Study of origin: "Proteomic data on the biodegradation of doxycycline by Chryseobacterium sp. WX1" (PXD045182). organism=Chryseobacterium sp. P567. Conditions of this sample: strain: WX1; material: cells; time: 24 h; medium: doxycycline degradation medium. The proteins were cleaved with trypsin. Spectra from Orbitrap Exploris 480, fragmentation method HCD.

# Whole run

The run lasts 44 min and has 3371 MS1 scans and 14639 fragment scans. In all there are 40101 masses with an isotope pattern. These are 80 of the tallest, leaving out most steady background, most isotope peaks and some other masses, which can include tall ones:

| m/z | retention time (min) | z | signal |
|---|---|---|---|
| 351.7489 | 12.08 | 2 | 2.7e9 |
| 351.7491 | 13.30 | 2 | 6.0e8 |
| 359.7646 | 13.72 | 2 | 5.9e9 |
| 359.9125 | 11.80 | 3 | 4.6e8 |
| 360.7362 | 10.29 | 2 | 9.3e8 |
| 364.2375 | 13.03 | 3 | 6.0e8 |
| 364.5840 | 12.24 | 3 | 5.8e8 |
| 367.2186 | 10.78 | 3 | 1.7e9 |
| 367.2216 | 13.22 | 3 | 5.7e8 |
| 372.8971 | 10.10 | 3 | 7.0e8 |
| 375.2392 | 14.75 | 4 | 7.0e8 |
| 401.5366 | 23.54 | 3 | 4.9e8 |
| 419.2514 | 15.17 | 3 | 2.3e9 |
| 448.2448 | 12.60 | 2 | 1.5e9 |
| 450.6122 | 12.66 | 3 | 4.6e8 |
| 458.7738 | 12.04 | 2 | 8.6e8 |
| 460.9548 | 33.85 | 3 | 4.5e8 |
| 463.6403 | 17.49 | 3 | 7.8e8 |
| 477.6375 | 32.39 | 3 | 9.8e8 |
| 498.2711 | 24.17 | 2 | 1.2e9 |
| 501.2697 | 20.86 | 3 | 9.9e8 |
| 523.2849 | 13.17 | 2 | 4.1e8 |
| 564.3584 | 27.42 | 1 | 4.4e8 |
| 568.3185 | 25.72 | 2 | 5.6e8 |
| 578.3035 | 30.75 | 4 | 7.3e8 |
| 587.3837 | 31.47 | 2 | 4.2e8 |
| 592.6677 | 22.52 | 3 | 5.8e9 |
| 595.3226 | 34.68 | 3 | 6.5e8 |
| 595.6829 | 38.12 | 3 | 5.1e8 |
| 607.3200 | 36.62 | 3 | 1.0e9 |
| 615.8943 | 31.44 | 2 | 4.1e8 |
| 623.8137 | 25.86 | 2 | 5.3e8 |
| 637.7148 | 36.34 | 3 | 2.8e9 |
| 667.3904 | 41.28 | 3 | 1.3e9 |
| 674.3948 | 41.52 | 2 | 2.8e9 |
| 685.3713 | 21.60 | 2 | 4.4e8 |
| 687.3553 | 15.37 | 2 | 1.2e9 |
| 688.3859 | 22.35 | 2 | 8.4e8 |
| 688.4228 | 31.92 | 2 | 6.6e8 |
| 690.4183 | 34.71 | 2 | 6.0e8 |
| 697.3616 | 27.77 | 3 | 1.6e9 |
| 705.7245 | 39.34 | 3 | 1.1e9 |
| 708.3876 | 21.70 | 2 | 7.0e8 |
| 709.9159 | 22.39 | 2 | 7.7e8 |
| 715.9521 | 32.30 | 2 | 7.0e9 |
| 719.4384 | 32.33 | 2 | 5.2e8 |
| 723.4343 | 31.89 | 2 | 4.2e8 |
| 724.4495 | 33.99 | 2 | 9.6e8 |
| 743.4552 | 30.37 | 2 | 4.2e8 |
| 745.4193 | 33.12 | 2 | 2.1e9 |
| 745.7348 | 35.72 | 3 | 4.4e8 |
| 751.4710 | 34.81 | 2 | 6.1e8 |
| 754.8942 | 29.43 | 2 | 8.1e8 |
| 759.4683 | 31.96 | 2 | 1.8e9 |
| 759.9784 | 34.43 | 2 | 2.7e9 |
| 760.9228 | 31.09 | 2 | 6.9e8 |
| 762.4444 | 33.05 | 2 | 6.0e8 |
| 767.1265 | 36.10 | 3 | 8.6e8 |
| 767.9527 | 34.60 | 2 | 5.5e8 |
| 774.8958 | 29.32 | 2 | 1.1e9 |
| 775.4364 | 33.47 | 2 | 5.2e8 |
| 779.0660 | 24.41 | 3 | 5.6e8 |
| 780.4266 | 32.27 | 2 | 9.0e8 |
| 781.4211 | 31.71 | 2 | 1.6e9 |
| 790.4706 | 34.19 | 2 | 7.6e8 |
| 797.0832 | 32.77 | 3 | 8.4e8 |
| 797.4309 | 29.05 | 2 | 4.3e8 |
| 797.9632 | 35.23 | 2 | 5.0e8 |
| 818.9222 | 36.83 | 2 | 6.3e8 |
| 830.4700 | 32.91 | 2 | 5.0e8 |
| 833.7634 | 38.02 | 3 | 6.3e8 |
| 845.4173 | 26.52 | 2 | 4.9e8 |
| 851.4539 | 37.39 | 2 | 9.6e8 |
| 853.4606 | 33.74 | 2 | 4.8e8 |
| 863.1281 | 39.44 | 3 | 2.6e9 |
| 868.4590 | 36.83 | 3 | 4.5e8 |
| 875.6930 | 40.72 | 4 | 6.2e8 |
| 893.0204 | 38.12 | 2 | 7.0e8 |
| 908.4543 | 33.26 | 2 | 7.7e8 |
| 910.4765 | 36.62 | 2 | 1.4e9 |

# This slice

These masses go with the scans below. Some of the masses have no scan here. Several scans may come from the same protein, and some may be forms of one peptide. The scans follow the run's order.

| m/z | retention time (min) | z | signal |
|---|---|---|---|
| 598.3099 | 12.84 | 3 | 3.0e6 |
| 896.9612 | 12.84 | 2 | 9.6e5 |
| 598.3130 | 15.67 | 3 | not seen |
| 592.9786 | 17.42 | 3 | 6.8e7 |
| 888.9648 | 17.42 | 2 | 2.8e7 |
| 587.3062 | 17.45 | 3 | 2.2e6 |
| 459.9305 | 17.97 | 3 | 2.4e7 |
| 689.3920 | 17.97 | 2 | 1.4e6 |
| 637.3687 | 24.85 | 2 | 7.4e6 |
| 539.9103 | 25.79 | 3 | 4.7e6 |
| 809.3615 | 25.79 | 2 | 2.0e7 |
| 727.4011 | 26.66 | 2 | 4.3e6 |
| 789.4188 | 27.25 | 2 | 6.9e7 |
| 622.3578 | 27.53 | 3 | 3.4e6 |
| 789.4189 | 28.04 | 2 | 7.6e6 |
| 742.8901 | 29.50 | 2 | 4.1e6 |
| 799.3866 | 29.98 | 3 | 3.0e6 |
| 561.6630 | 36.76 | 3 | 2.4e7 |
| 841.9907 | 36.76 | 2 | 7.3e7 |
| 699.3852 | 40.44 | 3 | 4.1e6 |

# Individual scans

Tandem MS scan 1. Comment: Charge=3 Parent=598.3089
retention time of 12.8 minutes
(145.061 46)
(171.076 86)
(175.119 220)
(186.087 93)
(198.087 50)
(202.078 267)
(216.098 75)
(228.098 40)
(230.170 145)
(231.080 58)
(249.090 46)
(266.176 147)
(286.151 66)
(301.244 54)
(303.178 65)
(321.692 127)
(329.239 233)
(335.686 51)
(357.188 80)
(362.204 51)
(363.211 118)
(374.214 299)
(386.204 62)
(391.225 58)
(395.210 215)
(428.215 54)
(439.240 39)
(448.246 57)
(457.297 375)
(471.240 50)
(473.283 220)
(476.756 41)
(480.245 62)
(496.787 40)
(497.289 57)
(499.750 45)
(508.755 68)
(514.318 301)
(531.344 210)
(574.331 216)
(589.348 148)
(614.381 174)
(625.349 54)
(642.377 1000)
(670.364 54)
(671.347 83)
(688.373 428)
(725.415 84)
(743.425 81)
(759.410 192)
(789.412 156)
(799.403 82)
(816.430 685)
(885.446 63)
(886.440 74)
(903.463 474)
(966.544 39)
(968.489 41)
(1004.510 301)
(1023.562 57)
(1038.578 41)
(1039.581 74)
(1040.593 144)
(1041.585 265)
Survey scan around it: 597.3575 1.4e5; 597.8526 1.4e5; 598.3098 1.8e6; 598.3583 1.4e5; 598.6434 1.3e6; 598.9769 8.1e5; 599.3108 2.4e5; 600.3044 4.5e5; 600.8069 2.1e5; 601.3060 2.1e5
Possible peptides:
#1 [TMT6plex]-VQGQM[Oxidation]TSGANTVAQR - high, 99%
From: Aminotransferase (EG352_01660, A0AAD0YSR4, Chryseobacterium indologenes)
Ion assignments:
mz,ion
175.119,y1
303.178,y2
374.214,y3
473.283,y4
574.331,y5
688.373,y6
759.410,y7
816.430,y8
903.463,y9
1004.510,y10
329.239,b1
457.297,b2
514.318,b3
642.377,b4
789.412,b5
286.151,y2-NH3
357.188,y3-NH3
670.364,y6-H2O
671.347,y6-NH3
335.686,y6-H2O^2+
799.403,y8-NH3
885.446,y9-H2O
886.440,y9-NH3
497.289,b3-NH3
625.349,b4-NH3
725.415,b5-CH4SO
301.244,a1
614.381,a4
145.061,int. SG
186.087,int. QG
198.087,int. NT-H2O
216.098,int. NT
231.080,int. M[Oxidation]T-H2O
249.090,int. M[Oxidation]T
386.204,int. ANTV
230.170,cleaved tag

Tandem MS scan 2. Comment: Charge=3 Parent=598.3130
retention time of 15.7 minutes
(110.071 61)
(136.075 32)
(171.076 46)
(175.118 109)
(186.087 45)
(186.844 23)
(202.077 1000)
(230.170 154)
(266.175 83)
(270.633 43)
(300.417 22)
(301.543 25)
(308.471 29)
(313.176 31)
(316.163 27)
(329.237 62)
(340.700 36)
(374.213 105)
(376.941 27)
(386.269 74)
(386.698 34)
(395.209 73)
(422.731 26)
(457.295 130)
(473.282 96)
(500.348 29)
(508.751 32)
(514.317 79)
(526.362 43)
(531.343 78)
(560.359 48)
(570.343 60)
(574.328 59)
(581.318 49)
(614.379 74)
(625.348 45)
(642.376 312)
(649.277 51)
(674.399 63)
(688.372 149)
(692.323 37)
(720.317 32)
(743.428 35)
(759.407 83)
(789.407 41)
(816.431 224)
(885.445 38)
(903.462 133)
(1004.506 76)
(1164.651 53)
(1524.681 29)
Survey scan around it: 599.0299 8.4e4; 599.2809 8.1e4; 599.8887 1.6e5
Same precursor as scan 1, but 3 min later. Recurring here: scan 1's y3, y4, y5, y6, y7, y8, y9 and y10.
Possible peptides:
#1 [TMT6plex]-VQGQM[Oxidation]TSGANTVAQR - high, 99%
From: Aminotransferase (EG352_01660, A0AAD0YSR4, Chryseobacterium indologenes)
Ion assignments:
mz,ion
175.118,y1
374.213,y3
473.282,y4
574.328,y5
688.372,y6
759.407,y7
816.431,y8
903.462,y9
1004.506,y10
329.237,b1
457.295,b2
514.317,b3
642.376,b4
789.407,b5
885.445,y9-H2O
625.348,b4-NH3
614.379,a4
186.087,int. QG
230.170,cleaved tag

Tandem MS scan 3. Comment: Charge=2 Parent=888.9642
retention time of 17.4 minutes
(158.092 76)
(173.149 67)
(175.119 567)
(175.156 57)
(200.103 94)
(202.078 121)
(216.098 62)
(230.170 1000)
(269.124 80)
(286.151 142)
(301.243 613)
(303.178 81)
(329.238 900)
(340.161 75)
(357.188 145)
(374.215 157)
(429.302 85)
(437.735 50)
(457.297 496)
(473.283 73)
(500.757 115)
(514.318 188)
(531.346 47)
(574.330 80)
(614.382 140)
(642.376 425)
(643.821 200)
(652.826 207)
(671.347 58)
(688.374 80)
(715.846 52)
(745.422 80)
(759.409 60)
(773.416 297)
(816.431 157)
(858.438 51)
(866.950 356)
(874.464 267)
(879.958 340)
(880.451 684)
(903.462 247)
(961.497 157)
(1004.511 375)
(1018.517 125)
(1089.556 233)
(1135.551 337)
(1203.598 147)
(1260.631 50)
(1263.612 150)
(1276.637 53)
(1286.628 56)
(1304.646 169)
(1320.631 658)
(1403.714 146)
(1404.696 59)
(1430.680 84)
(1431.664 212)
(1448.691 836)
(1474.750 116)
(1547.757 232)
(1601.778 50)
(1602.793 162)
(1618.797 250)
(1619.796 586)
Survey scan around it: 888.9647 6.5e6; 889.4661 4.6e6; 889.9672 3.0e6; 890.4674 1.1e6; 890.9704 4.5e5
Relative to scan 1, this peptide measures about 15.99 Da lighter. Recurring here: that scan's y3, y4, y5, y6, y7, y8, y9 and y10. Shifted by that mass: scan 1's b5 to 773.416.
Possible peptides:
#1 [TMT6plex]-VQGQMTSGANTVAQR - high, 99%
From: Aminotransferase (EG352_01660, A0AAD0YSR4, Chryseobacterium indologenes)
Ion assignments:
mz,ion
175.119,y1
303.178,y2
374.215,y3
473.283,y4
574.330,y5
688.374,y6
759.409,y7
816.431,y8
903.462,y9
1004.511,y10
1135.551,y11
1263.612,y12
1320.631,y13
1448.691,y14
329.238,b1
457.297,b2
514.318,b3
642.376,b4
773.416,b5
874.464,b6
961.497,b7
1018.517,b8
1089.556,b9
1203.598,b10
1304.646,b11
1403.714,b12
1474.750,b13
158.092,y1-NH3
286.151,y2-NH3
357.188,y3-NH3
671.347,y6-NH3
1430.680,y14-H2O
1431.664,y14-NH3
715.846,y14-H2O^2+
1286.628,b11-H2O
301.243,a1
429.302,a2
614.382,a4
745.422,a5
879.958,precursor-H2O^2+
880.451,precursor-NH3^2+
200.103,int. AQ
216.098,int. NT
230.170,cleaved tag

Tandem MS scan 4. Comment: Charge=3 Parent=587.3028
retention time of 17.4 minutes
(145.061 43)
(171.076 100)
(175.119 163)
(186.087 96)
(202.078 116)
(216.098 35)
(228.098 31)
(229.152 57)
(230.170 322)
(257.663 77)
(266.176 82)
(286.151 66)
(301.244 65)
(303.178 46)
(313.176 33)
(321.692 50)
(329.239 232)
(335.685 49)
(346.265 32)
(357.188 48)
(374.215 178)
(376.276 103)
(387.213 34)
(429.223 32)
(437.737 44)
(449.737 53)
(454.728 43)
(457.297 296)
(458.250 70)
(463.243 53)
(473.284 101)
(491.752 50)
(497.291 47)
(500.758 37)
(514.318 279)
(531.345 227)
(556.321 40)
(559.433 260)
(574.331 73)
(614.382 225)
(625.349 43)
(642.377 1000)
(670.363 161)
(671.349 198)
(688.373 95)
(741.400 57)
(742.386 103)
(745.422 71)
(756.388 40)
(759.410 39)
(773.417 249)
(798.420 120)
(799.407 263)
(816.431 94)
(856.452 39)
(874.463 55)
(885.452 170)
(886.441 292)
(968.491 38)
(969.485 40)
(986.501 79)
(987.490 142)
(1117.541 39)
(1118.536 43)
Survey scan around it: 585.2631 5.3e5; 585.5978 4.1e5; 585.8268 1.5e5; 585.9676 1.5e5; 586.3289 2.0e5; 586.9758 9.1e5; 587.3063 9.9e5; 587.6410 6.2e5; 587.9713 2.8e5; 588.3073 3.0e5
Possible peptides: no confident match

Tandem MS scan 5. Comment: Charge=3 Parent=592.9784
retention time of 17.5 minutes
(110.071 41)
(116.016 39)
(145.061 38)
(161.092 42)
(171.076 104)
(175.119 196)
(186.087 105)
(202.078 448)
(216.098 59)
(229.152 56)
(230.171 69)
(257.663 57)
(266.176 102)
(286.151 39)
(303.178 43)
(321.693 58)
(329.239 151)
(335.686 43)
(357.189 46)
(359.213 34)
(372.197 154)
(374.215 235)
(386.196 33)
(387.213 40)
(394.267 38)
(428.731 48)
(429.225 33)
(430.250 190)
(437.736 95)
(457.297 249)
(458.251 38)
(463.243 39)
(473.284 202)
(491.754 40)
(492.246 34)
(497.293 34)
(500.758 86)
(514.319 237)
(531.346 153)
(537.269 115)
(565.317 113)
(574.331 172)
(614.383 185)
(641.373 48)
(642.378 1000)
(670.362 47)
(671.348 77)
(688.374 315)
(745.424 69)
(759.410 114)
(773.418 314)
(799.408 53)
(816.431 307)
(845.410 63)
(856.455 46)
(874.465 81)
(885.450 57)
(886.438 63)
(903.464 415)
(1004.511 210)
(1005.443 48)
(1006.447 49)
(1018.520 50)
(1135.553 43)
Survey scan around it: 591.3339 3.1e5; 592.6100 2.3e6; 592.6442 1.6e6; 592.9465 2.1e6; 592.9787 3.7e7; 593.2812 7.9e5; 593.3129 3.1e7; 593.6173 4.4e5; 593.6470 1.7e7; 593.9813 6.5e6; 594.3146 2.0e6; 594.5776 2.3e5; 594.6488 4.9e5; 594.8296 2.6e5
The same neutral mass as scan 3, in a different charge state and at about the same time. Recurring here: that scan's y4, y5, y6, y7, y8, y9, y10 and y11.
Possible peptides:
#1 [TMT6plex]-VQGQMTSGANTVAQR - high, 99%
From: Aminotransferase (EG352_01660, A0AAD0YSR4, Chryseobacterium indologenes)
Ion assignments:
mz,ion
175.119,y1
303.178,y2
374.215,y3
473.284,y4
574.331,y5
688.374,y6
759.410,y7
816.431,y8
903.464,y9
1004.511,y10
1135.553,y11
329.239,b1
457.297,b2
514.319,b3
642.378,b4
773.418,b5
874.465,b6
1018.520,b8
286.151,y2-NH3
357.189,y3-NH3
670.362,y6-H2O
671.348,y6-NH3
335.686,y6-H2O^2+
799.408,y8-NH3
885.450,y9-H2O
886.438,y9-NH3
497.293,b3-NH3
856.455,b6-H2O
614.383,a4
745.424,a5
145.061,int. SG
186.087,int. QG
216.098,int. NT
230.171,cleaved tag

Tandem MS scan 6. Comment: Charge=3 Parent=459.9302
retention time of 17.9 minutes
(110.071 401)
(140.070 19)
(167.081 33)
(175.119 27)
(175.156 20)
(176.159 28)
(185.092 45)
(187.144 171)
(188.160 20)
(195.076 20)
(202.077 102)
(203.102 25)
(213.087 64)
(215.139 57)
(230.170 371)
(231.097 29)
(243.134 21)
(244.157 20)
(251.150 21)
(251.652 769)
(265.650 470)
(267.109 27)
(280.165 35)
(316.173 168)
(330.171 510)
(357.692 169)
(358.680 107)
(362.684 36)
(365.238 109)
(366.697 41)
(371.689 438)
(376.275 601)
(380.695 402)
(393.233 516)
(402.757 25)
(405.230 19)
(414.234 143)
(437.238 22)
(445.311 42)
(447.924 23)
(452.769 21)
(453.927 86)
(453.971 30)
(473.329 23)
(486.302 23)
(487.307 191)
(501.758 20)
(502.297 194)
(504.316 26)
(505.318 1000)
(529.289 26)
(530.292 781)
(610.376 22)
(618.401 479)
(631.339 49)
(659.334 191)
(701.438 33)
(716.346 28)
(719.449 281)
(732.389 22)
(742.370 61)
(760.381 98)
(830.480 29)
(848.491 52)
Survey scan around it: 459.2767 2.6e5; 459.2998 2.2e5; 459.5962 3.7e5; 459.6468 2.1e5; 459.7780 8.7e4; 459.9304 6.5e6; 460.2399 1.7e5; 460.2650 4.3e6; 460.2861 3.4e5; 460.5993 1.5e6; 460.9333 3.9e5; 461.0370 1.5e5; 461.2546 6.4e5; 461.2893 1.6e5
Possible peptides:
#1 [TMT6plex]-YHETLEK[TMT6plex] - high, 99%
From: Trehalase (EU348_06020, A0A411DK96, Chryseobacterium indologenes)
Ion assignments:
mz,ion
376.275,y1
505.318,y2
618.401,y3
719.449,y4
848.491,y5
393.233,b1
530.292,b2
265.650,b2^2+
659.334,b3
330.171,b3^2+
760.381,b4
380.695,b4^2+
437.238,b5^2+
501.758,b6^2+
487.307,y2-H2O
244.157,y2-H2O^2+
701.438,y4-H2O
830.480,y5-H2O
742.370,b4-H2O
371.689,b4-H2O^2+
365.238,a1
502.297,a2
631.339,a3
732.389,a4
453.927,precursor-H2O^3+
187.144,int. TL-CO
203.102,int. ET-CO
213.087,int. ET-H2O
215.139,int. TL
231.097,int. ET
243.134,int. LE
267.109,int. HE
110.071,H immonium
230.170,cleaved tag

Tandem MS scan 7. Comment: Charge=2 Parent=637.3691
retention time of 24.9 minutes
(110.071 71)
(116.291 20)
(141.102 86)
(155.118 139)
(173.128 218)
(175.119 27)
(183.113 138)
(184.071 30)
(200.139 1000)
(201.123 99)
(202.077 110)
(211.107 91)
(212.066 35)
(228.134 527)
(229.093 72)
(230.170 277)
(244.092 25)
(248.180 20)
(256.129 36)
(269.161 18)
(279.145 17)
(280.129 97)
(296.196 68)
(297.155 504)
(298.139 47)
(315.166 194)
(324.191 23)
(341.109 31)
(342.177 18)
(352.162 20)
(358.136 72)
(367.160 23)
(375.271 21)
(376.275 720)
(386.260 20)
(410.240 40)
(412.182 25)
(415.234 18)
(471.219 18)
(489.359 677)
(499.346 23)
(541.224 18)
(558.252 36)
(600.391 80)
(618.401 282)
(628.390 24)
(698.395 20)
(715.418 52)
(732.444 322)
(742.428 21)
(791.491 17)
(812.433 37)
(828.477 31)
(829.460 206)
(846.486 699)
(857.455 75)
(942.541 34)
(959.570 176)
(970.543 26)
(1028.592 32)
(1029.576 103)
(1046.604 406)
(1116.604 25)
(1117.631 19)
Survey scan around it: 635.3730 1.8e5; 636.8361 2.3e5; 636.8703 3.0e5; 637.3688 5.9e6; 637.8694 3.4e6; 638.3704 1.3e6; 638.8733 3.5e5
Possible peptides:
#1 NISINNELK[TMT6plex] - high, 99%
From: Bifunctional NAD pyrophosphatase/5'-nucleotidase (EG352_19585, A0AAD1DWF5, Chryseobacterium indologenes)
Ion assignments:
mz,ion
376.275,y1
489.359,y2
618.401,y3
732.444,y4
846.486,y5
959.570,y6
1046.604,y7
228.134,b2
315.166,b3
600.391,y3-H2O
715.418,y4-NH3
828.477,y5-H2O
829.460,y5-NH3
415.234,y5-NH3^2+
942.541,y6-NH3
1028.592,y7-H2O
1029.576,y7-NH3
211.107,b2-NH3
297.155,b3-H2O
298.139,b3-NH3
410.240,b4-H2O
200.139,a2
173.128,int. IS-CO
183.113,int. IS-H2O
201.123,int. IS
229.093,int. NN
244.092,int. NE
342.177,int. INN
358.136,int. NNE
471.219,int. INNE
230.170,cleaved tag

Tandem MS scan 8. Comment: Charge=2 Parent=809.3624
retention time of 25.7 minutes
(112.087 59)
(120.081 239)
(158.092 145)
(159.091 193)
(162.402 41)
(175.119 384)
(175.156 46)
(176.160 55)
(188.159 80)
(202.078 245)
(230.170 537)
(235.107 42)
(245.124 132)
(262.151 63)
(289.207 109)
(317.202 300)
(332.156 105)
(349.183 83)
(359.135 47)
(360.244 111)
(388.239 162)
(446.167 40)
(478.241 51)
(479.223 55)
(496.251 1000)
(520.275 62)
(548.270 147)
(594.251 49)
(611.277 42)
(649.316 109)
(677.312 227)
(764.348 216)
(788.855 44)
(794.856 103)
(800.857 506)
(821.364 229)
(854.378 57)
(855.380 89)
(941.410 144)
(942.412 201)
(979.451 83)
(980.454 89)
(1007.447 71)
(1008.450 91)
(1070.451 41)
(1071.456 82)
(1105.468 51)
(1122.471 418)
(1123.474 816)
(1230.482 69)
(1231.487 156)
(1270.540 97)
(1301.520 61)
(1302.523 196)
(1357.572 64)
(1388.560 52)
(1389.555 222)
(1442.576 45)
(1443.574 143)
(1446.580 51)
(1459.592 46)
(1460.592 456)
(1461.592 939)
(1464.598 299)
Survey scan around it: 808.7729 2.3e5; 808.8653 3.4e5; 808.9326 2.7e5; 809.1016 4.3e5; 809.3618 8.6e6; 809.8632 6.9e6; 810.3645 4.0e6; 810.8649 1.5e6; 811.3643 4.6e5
Possible peptides:
#1 [TMT6plex]-SAC[Carbamidomethyl]ESGWDFSSR - high, 99%
From: Trehalase (EU348_06020, A0A411DK96, Chryseobacterium indologenes)
Ion assignments:
mz,ion
175.119,y1
262.151,y2
349.183,y3
496.251,y4
611.277,y5
854.378,y7
941.410,y8
1070.451,y9
1230.482,y10
1301.520,y11
317.202,b1
388.239,b2
548.270,b3
677.312,b4
764.348,b5
821.364,b6
1007.447,b7
1122.471,b8
158.092,y1-NH3
245.124,y2-NH3
332.156,y3-NH3
478.241,y4-H2O
479.223,y4-NH3
594.251,y5-NH3
289.207,a1
360.244,a2
520.275,a3
649.316,a4
979.451,a7
235.107,int. FS
359.135,int. GWD
446.167,int. SGWD
112.087,R-NH3 immonium
120.081,F immonium
159.091,W immonium
230.170,cleaved tag
980.454,a7 iso1

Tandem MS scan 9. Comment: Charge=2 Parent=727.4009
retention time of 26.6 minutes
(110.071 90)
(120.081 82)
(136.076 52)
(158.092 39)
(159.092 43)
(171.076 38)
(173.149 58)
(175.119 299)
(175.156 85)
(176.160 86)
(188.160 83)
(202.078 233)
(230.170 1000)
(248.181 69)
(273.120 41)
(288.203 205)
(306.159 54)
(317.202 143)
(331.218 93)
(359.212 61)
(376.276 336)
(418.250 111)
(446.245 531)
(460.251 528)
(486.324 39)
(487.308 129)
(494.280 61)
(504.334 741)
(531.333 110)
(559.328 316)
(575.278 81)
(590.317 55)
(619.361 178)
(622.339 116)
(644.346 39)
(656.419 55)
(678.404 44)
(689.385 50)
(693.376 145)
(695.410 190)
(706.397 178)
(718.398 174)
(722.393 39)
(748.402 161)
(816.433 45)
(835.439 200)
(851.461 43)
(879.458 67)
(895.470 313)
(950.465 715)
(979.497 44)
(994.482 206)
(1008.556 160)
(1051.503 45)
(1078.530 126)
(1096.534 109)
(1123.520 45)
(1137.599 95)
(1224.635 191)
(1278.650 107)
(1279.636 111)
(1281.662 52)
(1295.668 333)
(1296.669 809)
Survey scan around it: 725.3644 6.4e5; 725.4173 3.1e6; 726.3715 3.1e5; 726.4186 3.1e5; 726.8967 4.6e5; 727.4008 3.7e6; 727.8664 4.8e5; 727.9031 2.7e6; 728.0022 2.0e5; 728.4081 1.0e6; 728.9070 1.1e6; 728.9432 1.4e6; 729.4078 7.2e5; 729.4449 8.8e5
Possible peptides:
#1 [TMT6plex]-SEIFEDQK[TMT6plex] - high, 99%
From: Trehalase (EU348_06020, A0A411DK96, Chryseobacterium indologenes)
Ion assignments:
mz,ion
376.276,y1
504.334,y2
619.361,y3
748.402,y4
895.470,y5
1008.556,y6
1137.599,y7
317.202,b1
446.245,b2
559.328,b3
706.397,b4
835.439,b5
950.465,b6
1078.530,b7
486.324,y2-H2O
487.308,y2-NH3
418.250,a2
531.333,a3
678.404,a4
718.398,precursor-H2O^2+
120.081,F immonium
230.170,cleaved tag

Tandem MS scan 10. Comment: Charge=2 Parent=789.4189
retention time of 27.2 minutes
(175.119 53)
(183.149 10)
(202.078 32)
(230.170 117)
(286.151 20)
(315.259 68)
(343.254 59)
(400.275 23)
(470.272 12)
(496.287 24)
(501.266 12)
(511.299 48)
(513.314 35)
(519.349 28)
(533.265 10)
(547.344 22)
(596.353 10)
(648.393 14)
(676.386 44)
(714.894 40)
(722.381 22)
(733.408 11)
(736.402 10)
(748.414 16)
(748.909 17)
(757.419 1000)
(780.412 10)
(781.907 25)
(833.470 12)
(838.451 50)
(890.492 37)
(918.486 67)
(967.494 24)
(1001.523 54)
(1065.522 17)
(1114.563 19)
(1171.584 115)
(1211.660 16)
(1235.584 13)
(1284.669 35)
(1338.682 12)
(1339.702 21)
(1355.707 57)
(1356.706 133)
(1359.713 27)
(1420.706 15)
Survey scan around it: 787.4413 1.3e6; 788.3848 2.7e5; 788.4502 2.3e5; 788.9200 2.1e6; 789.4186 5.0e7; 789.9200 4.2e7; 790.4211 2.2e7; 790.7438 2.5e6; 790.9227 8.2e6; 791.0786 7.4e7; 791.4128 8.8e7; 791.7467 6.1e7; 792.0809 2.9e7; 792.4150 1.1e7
Possible peptides:
#1 [TMT6plex]-IGFEGGQM[Oxidation]PLQR - high, 99%
From: Large ribosomal subunit protein uL15 (rplO, A0A1N7MVT5, Chryseobacterium gambrini)
Ion assignments:
mz,ion
175.119,y1
513.314,y4
1235.584,y11
343.254,b1
400.275,b2
547.344,b3
676.386,b4
733.408,b5
918.486,b7
1065.522,b8
286.151,y2-NH3
496.287,y4-NH3
596.353,y5-CH4SO
838.451,y8-CH4SO
967.494,y9-CH4SO
1114.563,y10-CH4SO
1171.584,y11-CH4SO
1001.523,b8-CH4SO
1211.660,b10-CH4SO
315.259,a1
519.349,a3
648.393,a4
890.492,a7
757.419,precursor-CH4SO^2+
780.412,precursor-H2O^2+
230.170,cleaved tag

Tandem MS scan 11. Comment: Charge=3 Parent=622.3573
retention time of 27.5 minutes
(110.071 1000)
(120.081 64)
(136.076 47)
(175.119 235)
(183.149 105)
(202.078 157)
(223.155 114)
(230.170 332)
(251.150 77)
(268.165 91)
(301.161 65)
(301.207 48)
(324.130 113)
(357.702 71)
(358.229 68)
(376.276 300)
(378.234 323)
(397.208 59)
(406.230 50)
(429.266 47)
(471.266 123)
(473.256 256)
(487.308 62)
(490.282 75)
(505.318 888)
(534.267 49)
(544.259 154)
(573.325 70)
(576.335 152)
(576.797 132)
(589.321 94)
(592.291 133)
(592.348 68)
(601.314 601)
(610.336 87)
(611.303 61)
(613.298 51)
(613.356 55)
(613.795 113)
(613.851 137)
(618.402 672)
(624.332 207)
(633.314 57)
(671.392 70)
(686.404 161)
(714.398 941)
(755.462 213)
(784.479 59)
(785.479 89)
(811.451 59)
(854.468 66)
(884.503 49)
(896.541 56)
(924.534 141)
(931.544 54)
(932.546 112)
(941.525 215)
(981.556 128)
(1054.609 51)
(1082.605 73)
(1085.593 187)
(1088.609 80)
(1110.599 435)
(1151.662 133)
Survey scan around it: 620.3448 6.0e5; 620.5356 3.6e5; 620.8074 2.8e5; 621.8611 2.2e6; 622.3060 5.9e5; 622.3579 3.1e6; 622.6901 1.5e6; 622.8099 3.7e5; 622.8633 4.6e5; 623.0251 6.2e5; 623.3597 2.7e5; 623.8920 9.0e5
Possible peptides:
#1 [TMT6plex]-QDQLPIGEHIEK[TMT6plex] - high, 99%
From: Trehalase (EU348_06020, A0A411DK96, Chryseobacterium indologenes)
Ion assignments:
mz,ion
376.276,y1
505.318,y2
618.402,y3
755.462,y4
378.234,y4^2+
884.503,y5
941.525,y6
471.266,y6^2+
1054.609,y7
1151.662,y8
576.335,y8^2+
358.229,b1
473.256,b2
601.314,b3
714.398,b4
811.451,b5
924.534,b6
981.556,b7
1110.599,b8
624.332,b9^2+
487.308,y2-H2O
573.325,a3
686.404,a4
896.541,a6
1082.605,a8
223.155,int. HI-CO
251.150,int. HI
268.165,int. PIG
324.130,int. GEH
397.208,int. PIGE
534.267,int. PIGEH
110.071,H immonium
230.170,cleaved tag

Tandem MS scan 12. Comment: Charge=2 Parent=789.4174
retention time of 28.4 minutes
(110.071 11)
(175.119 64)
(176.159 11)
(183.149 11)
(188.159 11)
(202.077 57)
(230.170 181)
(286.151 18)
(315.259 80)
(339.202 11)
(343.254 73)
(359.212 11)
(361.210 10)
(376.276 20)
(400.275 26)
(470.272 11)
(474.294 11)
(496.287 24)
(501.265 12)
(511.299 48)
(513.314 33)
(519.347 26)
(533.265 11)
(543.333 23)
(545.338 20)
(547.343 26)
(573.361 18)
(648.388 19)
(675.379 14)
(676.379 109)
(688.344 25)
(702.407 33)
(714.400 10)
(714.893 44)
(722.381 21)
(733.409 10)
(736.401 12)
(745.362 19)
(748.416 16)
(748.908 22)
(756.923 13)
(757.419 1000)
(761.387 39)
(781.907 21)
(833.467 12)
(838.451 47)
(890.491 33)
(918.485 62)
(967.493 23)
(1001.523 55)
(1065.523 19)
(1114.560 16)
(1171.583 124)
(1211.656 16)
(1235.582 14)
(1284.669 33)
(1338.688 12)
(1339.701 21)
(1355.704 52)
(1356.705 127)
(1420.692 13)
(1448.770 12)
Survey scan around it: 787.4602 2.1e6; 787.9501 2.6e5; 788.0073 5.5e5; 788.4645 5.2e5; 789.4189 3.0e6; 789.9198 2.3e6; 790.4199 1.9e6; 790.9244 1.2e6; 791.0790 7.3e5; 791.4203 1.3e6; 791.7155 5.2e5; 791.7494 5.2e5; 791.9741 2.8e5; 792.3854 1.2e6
The same precursor as scan 10. Recurring here: that scan's b3, b4, b5, b7, b8, y1, y4 and y11.
Possible peptides:
#1 [TMT6plex]-IGFEGGQM[Oxidation]PLQR - high, 99%
From: Large ribosomal subunit protein uL15 (rplO, A0A1N7MVT5, Chryseobacterium gambrini)
Ion assignments:
mz,ion
175.119,y1
513.314,y4
1235.582,y11
343.254,b1
400.275,b2
547.343,b3
676.379,b4
733.409,b5
918.485,b7
1065.523,b8
286.151,y2-NH3
496.287,y4-NH3
838.451,y8-CH4SO
967.493,y9-CH4SO
1114.560,y10-CH4SO
1171.583,y11-CH4SO
1001.523,b8-CH4SO
1211.656,b10-CH4SO
315.259,a1
519.347,a3
648.388,a4
890.491,a7
757.419,precursor-CH4SO^2+
230.170,cleaved tag

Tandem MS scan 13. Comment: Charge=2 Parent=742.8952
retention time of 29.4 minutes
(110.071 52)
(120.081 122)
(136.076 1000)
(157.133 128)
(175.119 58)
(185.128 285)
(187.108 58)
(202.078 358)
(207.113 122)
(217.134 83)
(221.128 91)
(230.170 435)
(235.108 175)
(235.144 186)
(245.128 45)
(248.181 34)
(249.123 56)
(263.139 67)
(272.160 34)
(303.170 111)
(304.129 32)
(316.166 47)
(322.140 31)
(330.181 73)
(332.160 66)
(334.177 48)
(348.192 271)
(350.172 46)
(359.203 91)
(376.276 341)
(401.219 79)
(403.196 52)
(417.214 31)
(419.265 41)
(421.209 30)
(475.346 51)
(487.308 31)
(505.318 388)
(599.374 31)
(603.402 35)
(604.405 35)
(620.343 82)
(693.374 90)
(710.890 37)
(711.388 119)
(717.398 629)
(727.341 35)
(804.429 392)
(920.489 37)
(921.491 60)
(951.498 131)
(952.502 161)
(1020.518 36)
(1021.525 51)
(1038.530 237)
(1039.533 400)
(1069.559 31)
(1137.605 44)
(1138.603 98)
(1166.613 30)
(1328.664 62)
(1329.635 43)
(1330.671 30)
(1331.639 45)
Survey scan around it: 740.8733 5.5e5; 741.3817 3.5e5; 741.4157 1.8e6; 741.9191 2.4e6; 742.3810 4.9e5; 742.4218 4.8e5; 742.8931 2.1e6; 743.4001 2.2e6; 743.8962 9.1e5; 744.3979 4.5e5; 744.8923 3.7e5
Possible peptides:
#1 IAYVSFSPDEK[TMT6plex] - high, 99%
From: S9 family peptidase (EU348_21520, A0A411DTD5, Chryseobacterium indologenes)
Ion assignments:
mz,ion
376.276,y1
505.318,y2
620.343,y3
717.398,y4
804.429,y5
951.498,y6
1038.530,y7
1137.605,y8
185.128,b2
348.192,b3
487.308,y2-H2O
1020.518,y7-H2O
330.181,b3-H2O
157.133,a2
187.108,int. VS
207.113,int. AY-CO
235.108,int. AY
235.144,int. YV-CO
263.139,int. YV
304.129,int. SFS-H2O
322.140,int. SFS
332.160,int. FSP
334.177,int. AYV
350.172,int. YVS
421.209,int. AYVS
120.081,F immonium
136.076,Y immonium
230.170,cleaved tag

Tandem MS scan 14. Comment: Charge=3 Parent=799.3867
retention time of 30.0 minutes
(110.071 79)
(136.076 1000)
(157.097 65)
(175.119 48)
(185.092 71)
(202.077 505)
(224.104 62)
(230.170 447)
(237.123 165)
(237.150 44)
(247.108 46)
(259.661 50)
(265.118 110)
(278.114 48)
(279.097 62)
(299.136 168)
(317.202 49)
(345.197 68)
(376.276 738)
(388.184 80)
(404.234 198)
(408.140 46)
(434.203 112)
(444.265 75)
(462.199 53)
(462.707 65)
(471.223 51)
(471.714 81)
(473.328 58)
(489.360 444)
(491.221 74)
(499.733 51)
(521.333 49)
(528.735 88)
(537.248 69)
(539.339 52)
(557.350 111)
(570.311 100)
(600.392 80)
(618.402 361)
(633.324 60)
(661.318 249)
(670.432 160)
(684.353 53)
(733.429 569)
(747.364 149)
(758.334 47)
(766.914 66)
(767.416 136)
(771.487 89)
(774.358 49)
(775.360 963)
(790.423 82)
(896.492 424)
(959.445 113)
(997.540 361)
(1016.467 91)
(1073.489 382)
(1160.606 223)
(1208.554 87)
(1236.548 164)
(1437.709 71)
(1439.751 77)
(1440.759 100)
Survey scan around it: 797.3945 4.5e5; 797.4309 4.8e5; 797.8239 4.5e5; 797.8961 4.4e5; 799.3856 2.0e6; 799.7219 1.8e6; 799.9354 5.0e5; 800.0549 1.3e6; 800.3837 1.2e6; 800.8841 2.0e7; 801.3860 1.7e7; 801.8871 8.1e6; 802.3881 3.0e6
Possible peptides:
#1 [TMT6plex]-SSPC[Carbamidomethyl]NPSGGYYTYDELK[TMT6plex] - high, 99%
From: Aminotransferase (EG352_01660, A0AAD0YSR4, Chryseobacterium indologenes)
Ion assignments:
mz,ion
376.276,y1
489.360,y2
618.402,y3
733.429,y4
896.492,y5
997.540,y6
1160.606,y7
1437.709,y10
317.202,b1
404.234,b2
661.318,b4
775.360,b5
959.445,b7
1016.467,b8
1073.489,b9
1236.548,b10
600.392,y3-H2O
758.334,b5-NH3
633.324,a4
747.364,a5
1208.554,a10
157.097,int. SP-CO
185.092,int. SP
237.123,int. YT-CO
247.108,int. YT-H2O
265.118,int. YT
278.114,int. GGY
279.097,int. YD
299.136,int. NPS
408.140,int. YDE
462.199,int. PSGGY
136.076,Y immonium
230.170,cleaved tag

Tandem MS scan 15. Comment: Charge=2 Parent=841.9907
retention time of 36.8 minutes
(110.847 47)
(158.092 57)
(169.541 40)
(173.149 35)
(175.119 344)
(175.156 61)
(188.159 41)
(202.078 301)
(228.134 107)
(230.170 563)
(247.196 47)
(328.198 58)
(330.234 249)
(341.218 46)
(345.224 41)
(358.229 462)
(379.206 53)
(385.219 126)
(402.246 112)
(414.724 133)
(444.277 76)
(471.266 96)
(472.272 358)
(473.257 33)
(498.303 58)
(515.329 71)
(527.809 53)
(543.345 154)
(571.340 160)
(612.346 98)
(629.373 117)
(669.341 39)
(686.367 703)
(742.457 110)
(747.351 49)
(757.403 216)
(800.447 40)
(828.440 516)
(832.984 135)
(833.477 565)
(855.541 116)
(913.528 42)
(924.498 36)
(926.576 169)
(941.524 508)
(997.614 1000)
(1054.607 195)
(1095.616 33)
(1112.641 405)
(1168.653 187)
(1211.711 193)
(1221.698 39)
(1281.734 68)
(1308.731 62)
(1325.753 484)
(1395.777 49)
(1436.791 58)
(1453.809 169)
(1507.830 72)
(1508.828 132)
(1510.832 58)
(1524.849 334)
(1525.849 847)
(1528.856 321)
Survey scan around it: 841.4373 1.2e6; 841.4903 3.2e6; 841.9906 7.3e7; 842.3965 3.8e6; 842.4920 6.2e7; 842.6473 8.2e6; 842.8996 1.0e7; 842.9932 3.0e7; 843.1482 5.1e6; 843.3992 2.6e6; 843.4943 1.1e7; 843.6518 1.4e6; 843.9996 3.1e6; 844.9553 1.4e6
Possible peptides:
#1 [TMT6plex]-QNVDAALINIGGIR - high, 99%
From: Bifunctional NAD pyrophosphatase/5'-nucleotidase (EG352_19585, A0AAD1DWF5, Chryseobacterium indologenes)
Ion assignments:
mz,ion
175.119,y1
345.224,y3
402.246,y4
515.329,y5
629.373,y6
742.457,y7
855.541,y8
926.576,y9
997.614,y10
1112.641,y11
1211.711,y12
1325.753,y13
358.229,b1
472.272,b2
571.340,b3
686.367,b4
757.403,b5
828.440,b6
941.524,b7
1054.607,b8
1168.653,b9
1281.734,b10
1395.777,b12
158.092,y1-NH3
328.198,y3-NH3
385.219,y4-NH3
498.303,y5-NH3
612.346,y6-NH3
1095.616,y11-NH3
1308.731,y13-NH3
669.341,b4-NH3
924.498,b7-NH3
330.234,a1
444.277,a2
543.345,a3
800.447,a6
913.528,a7
832.984,precursor-H2O^2+
833.477,precursor-NH3^2+
228.134,int. IN
341.218,int. LIN
230.170,cleaved tag

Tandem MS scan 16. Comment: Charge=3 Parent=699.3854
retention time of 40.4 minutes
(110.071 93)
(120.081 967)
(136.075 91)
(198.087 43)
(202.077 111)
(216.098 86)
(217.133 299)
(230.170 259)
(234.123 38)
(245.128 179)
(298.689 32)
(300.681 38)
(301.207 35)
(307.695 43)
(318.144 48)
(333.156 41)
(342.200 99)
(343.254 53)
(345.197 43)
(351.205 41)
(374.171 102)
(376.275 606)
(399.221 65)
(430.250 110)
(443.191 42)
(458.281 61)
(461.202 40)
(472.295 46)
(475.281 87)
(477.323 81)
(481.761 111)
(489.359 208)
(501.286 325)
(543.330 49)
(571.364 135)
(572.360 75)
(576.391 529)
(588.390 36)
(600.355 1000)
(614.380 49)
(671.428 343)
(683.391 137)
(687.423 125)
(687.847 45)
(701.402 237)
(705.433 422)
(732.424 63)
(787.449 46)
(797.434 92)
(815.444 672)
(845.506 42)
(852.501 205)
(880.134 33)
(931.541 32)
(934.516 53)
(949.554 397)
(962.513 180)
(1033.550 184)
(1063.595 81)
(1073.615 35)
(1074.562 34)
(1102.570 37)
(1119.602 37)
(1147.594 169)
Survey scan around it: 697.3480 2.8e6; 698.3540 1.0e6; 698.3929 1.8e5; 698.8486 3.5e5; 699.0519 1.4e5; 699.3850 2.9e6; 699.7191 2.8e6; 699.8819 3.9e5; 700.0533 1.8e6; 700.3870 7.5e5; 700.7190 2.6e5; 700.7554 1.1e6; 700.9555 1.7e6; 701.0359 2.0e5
Possible peptides:
#1 [TMT6plex]-AEAVTNFANPFESIK[TMT6plex] - high, 99%
From: S9 family peptidase (EU348_21520, A0A411DTD5, Chryseobacterium indologenes)
Ion assignments:
mz,ion
376.275,y1
489.359,y2
576.391,y3
705.433,y4
852.501,y5
949.554,y6
475.281,y6^2+
1063.595,y7
301.207,b1
430.250,b2
501.286,b3
600.355,b4
701.402,b5
815.444,b6
962.513,b7
1033.550,b8
1147.594,b9
687.423,y4-H2O
931.541,y6-H2O
683.391,b5-H2O
797.434,b6-H2O
572.360,a4
787.449,a6
934.516,a7
1119.602,a9
198.087,int. TN-H2O
216.098,int. TN
217.133,int. PF-CO
245.128,int. PF
333.156,int. NFA
374.171,int. PFE
461.202,int. PFES
120.081,F immonium
230.170,cleaved tag

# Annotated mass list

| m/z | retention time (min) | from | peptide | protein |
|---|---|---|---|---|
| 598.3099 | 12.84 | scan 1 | [TMT6plex]-VQGQM[Oxidation]TSGANTVAQR | Aminotransferase (A0AAD0YSR4) |
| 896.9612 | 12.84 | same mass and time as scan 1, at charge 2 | [TMT6plex]-VQGQM[Oxidation]TSGANTVAQR | Aminotransferase (A0AAD0YSR4) |
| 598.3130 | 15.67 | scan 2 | [TMT6plex]-VQGQM[Oxidation]TSGANTVAQR | Aminotransferase (A0AAD0YSR4) |
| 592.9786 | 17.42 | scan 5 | [TMT6plex]-VQGQMTSGANTVAQR | Aminotransferase (A0AAD0YSR4) |
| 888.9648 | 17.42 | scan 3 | [TMT6plex]-VQGQMTSGANTVAQR | Aminotransferase (A0AAD0YSR4) |
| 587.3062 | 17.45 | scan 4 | unlabelled | - |
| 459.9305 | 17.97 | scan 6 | [TMT6plex]-YHETLEK[TMT6plex] | Trehalase (A0A411DK96) |
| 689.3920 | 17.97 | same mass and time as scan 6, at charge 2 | [TMT6plex]-YHETLEK[TMT6plex] | Trehalase (A0A411DK96) |
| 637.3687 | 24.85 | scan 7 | NISINNELK[TMT6plex] | Bifunctional NAD pyrophosphatase/5'-nucleotidase (A0AAD1DWF5) |
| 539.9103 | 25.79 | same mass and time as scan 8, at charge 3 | [TMT6plex]-SAC[Carbamidomethyl]ESGWDFSSR | Trehalase (A0A411DK96) |
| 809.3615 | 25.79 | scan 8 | [TMT6plex]-SAC[Carbamidomethyl]ESGWDFSSR | Trehalase (A0A411DK96) |
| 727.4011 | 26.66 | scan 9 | [TMT6plex]-SEIFEDQK[TMT6plex] | Trehalase (A0A411DK96) |
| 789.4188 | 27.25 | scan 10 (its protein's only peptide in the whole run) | [TMT6plex]-IGFEGGQM[Oxidation]PLQR | rplO (rests on one peptide) |
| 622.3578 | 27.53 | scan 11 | [TMT6plex]-QDQLPIGEHIEK[TMT6plex] | Trehalase (A0A411DK96) |
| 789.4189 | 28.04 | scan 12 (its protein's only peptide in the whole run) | [TMT6plex]-IGFEGGQM[Oxidation]PLQR | rplO (rests on one peptide) |
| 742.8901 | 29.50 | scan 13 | IAYVSFSPDEK[TMT6plex] | S9 family peptidase (A0A411DTD5) |
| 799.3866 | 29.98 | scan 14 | [TMT6plex]-SSPC[Carbamidomethyl]NPSGGYYTYDELK[TMT6plex] | Aminotransferase (A0AAD0YSR4) |
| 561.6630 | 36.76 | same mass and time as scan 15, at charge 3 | [TMT6plex]-QNVDAALINIGGIR | Bifunctional NAD pyrophosphatase/5'-nucleotidase (A0AAD1DWF5) |
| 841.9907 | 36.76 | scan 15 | [TMT6plex]-QNVDAALINIGGIR | Bifunctional NAD pyrophosphatase/5'-nucleotidase (A0AAD1DWF5) |
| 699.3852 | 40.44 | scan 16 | [TMT6plex]-AEAVTNFANPFESIK[TMT6plex] | S9 family peptidase (A0A411DTD5) |

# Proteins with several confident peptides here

- Scans 1, 2, 3, 5 and 14: 2 peptides of Aminotransferase (EG352_01660, A0AAD0YSR4, Chryseobacterium indologenes). These scans cover residues 171-187 and 262-276 of its 398 residues.
- Scans 6, 8, 9 and 11: 4 peptides of Trehalase (EU348_06020, A0A411DK96, Chryseobacterium indologenes). These scans cover residues 20-27, 76-87, 195-201 and 267-278 of its 493 residues.
- Scans 7 and 15: 2 peptides of Bifunctional NAD pyrophosphatase/5'-nucleotidase (EG352_19585, A0AAD1DWF5, Chryseobacterium indologenes). These scans cover residues 34-42 and 104-117 of its 252 residues.
- Scans 13 and 16: 2 peptides of S9 family peptidase (EU348_21520, A0A411DTD5, Chryseobacterium indologenes). These scans cover residues 116-126 and 521-535 of its 800 residues.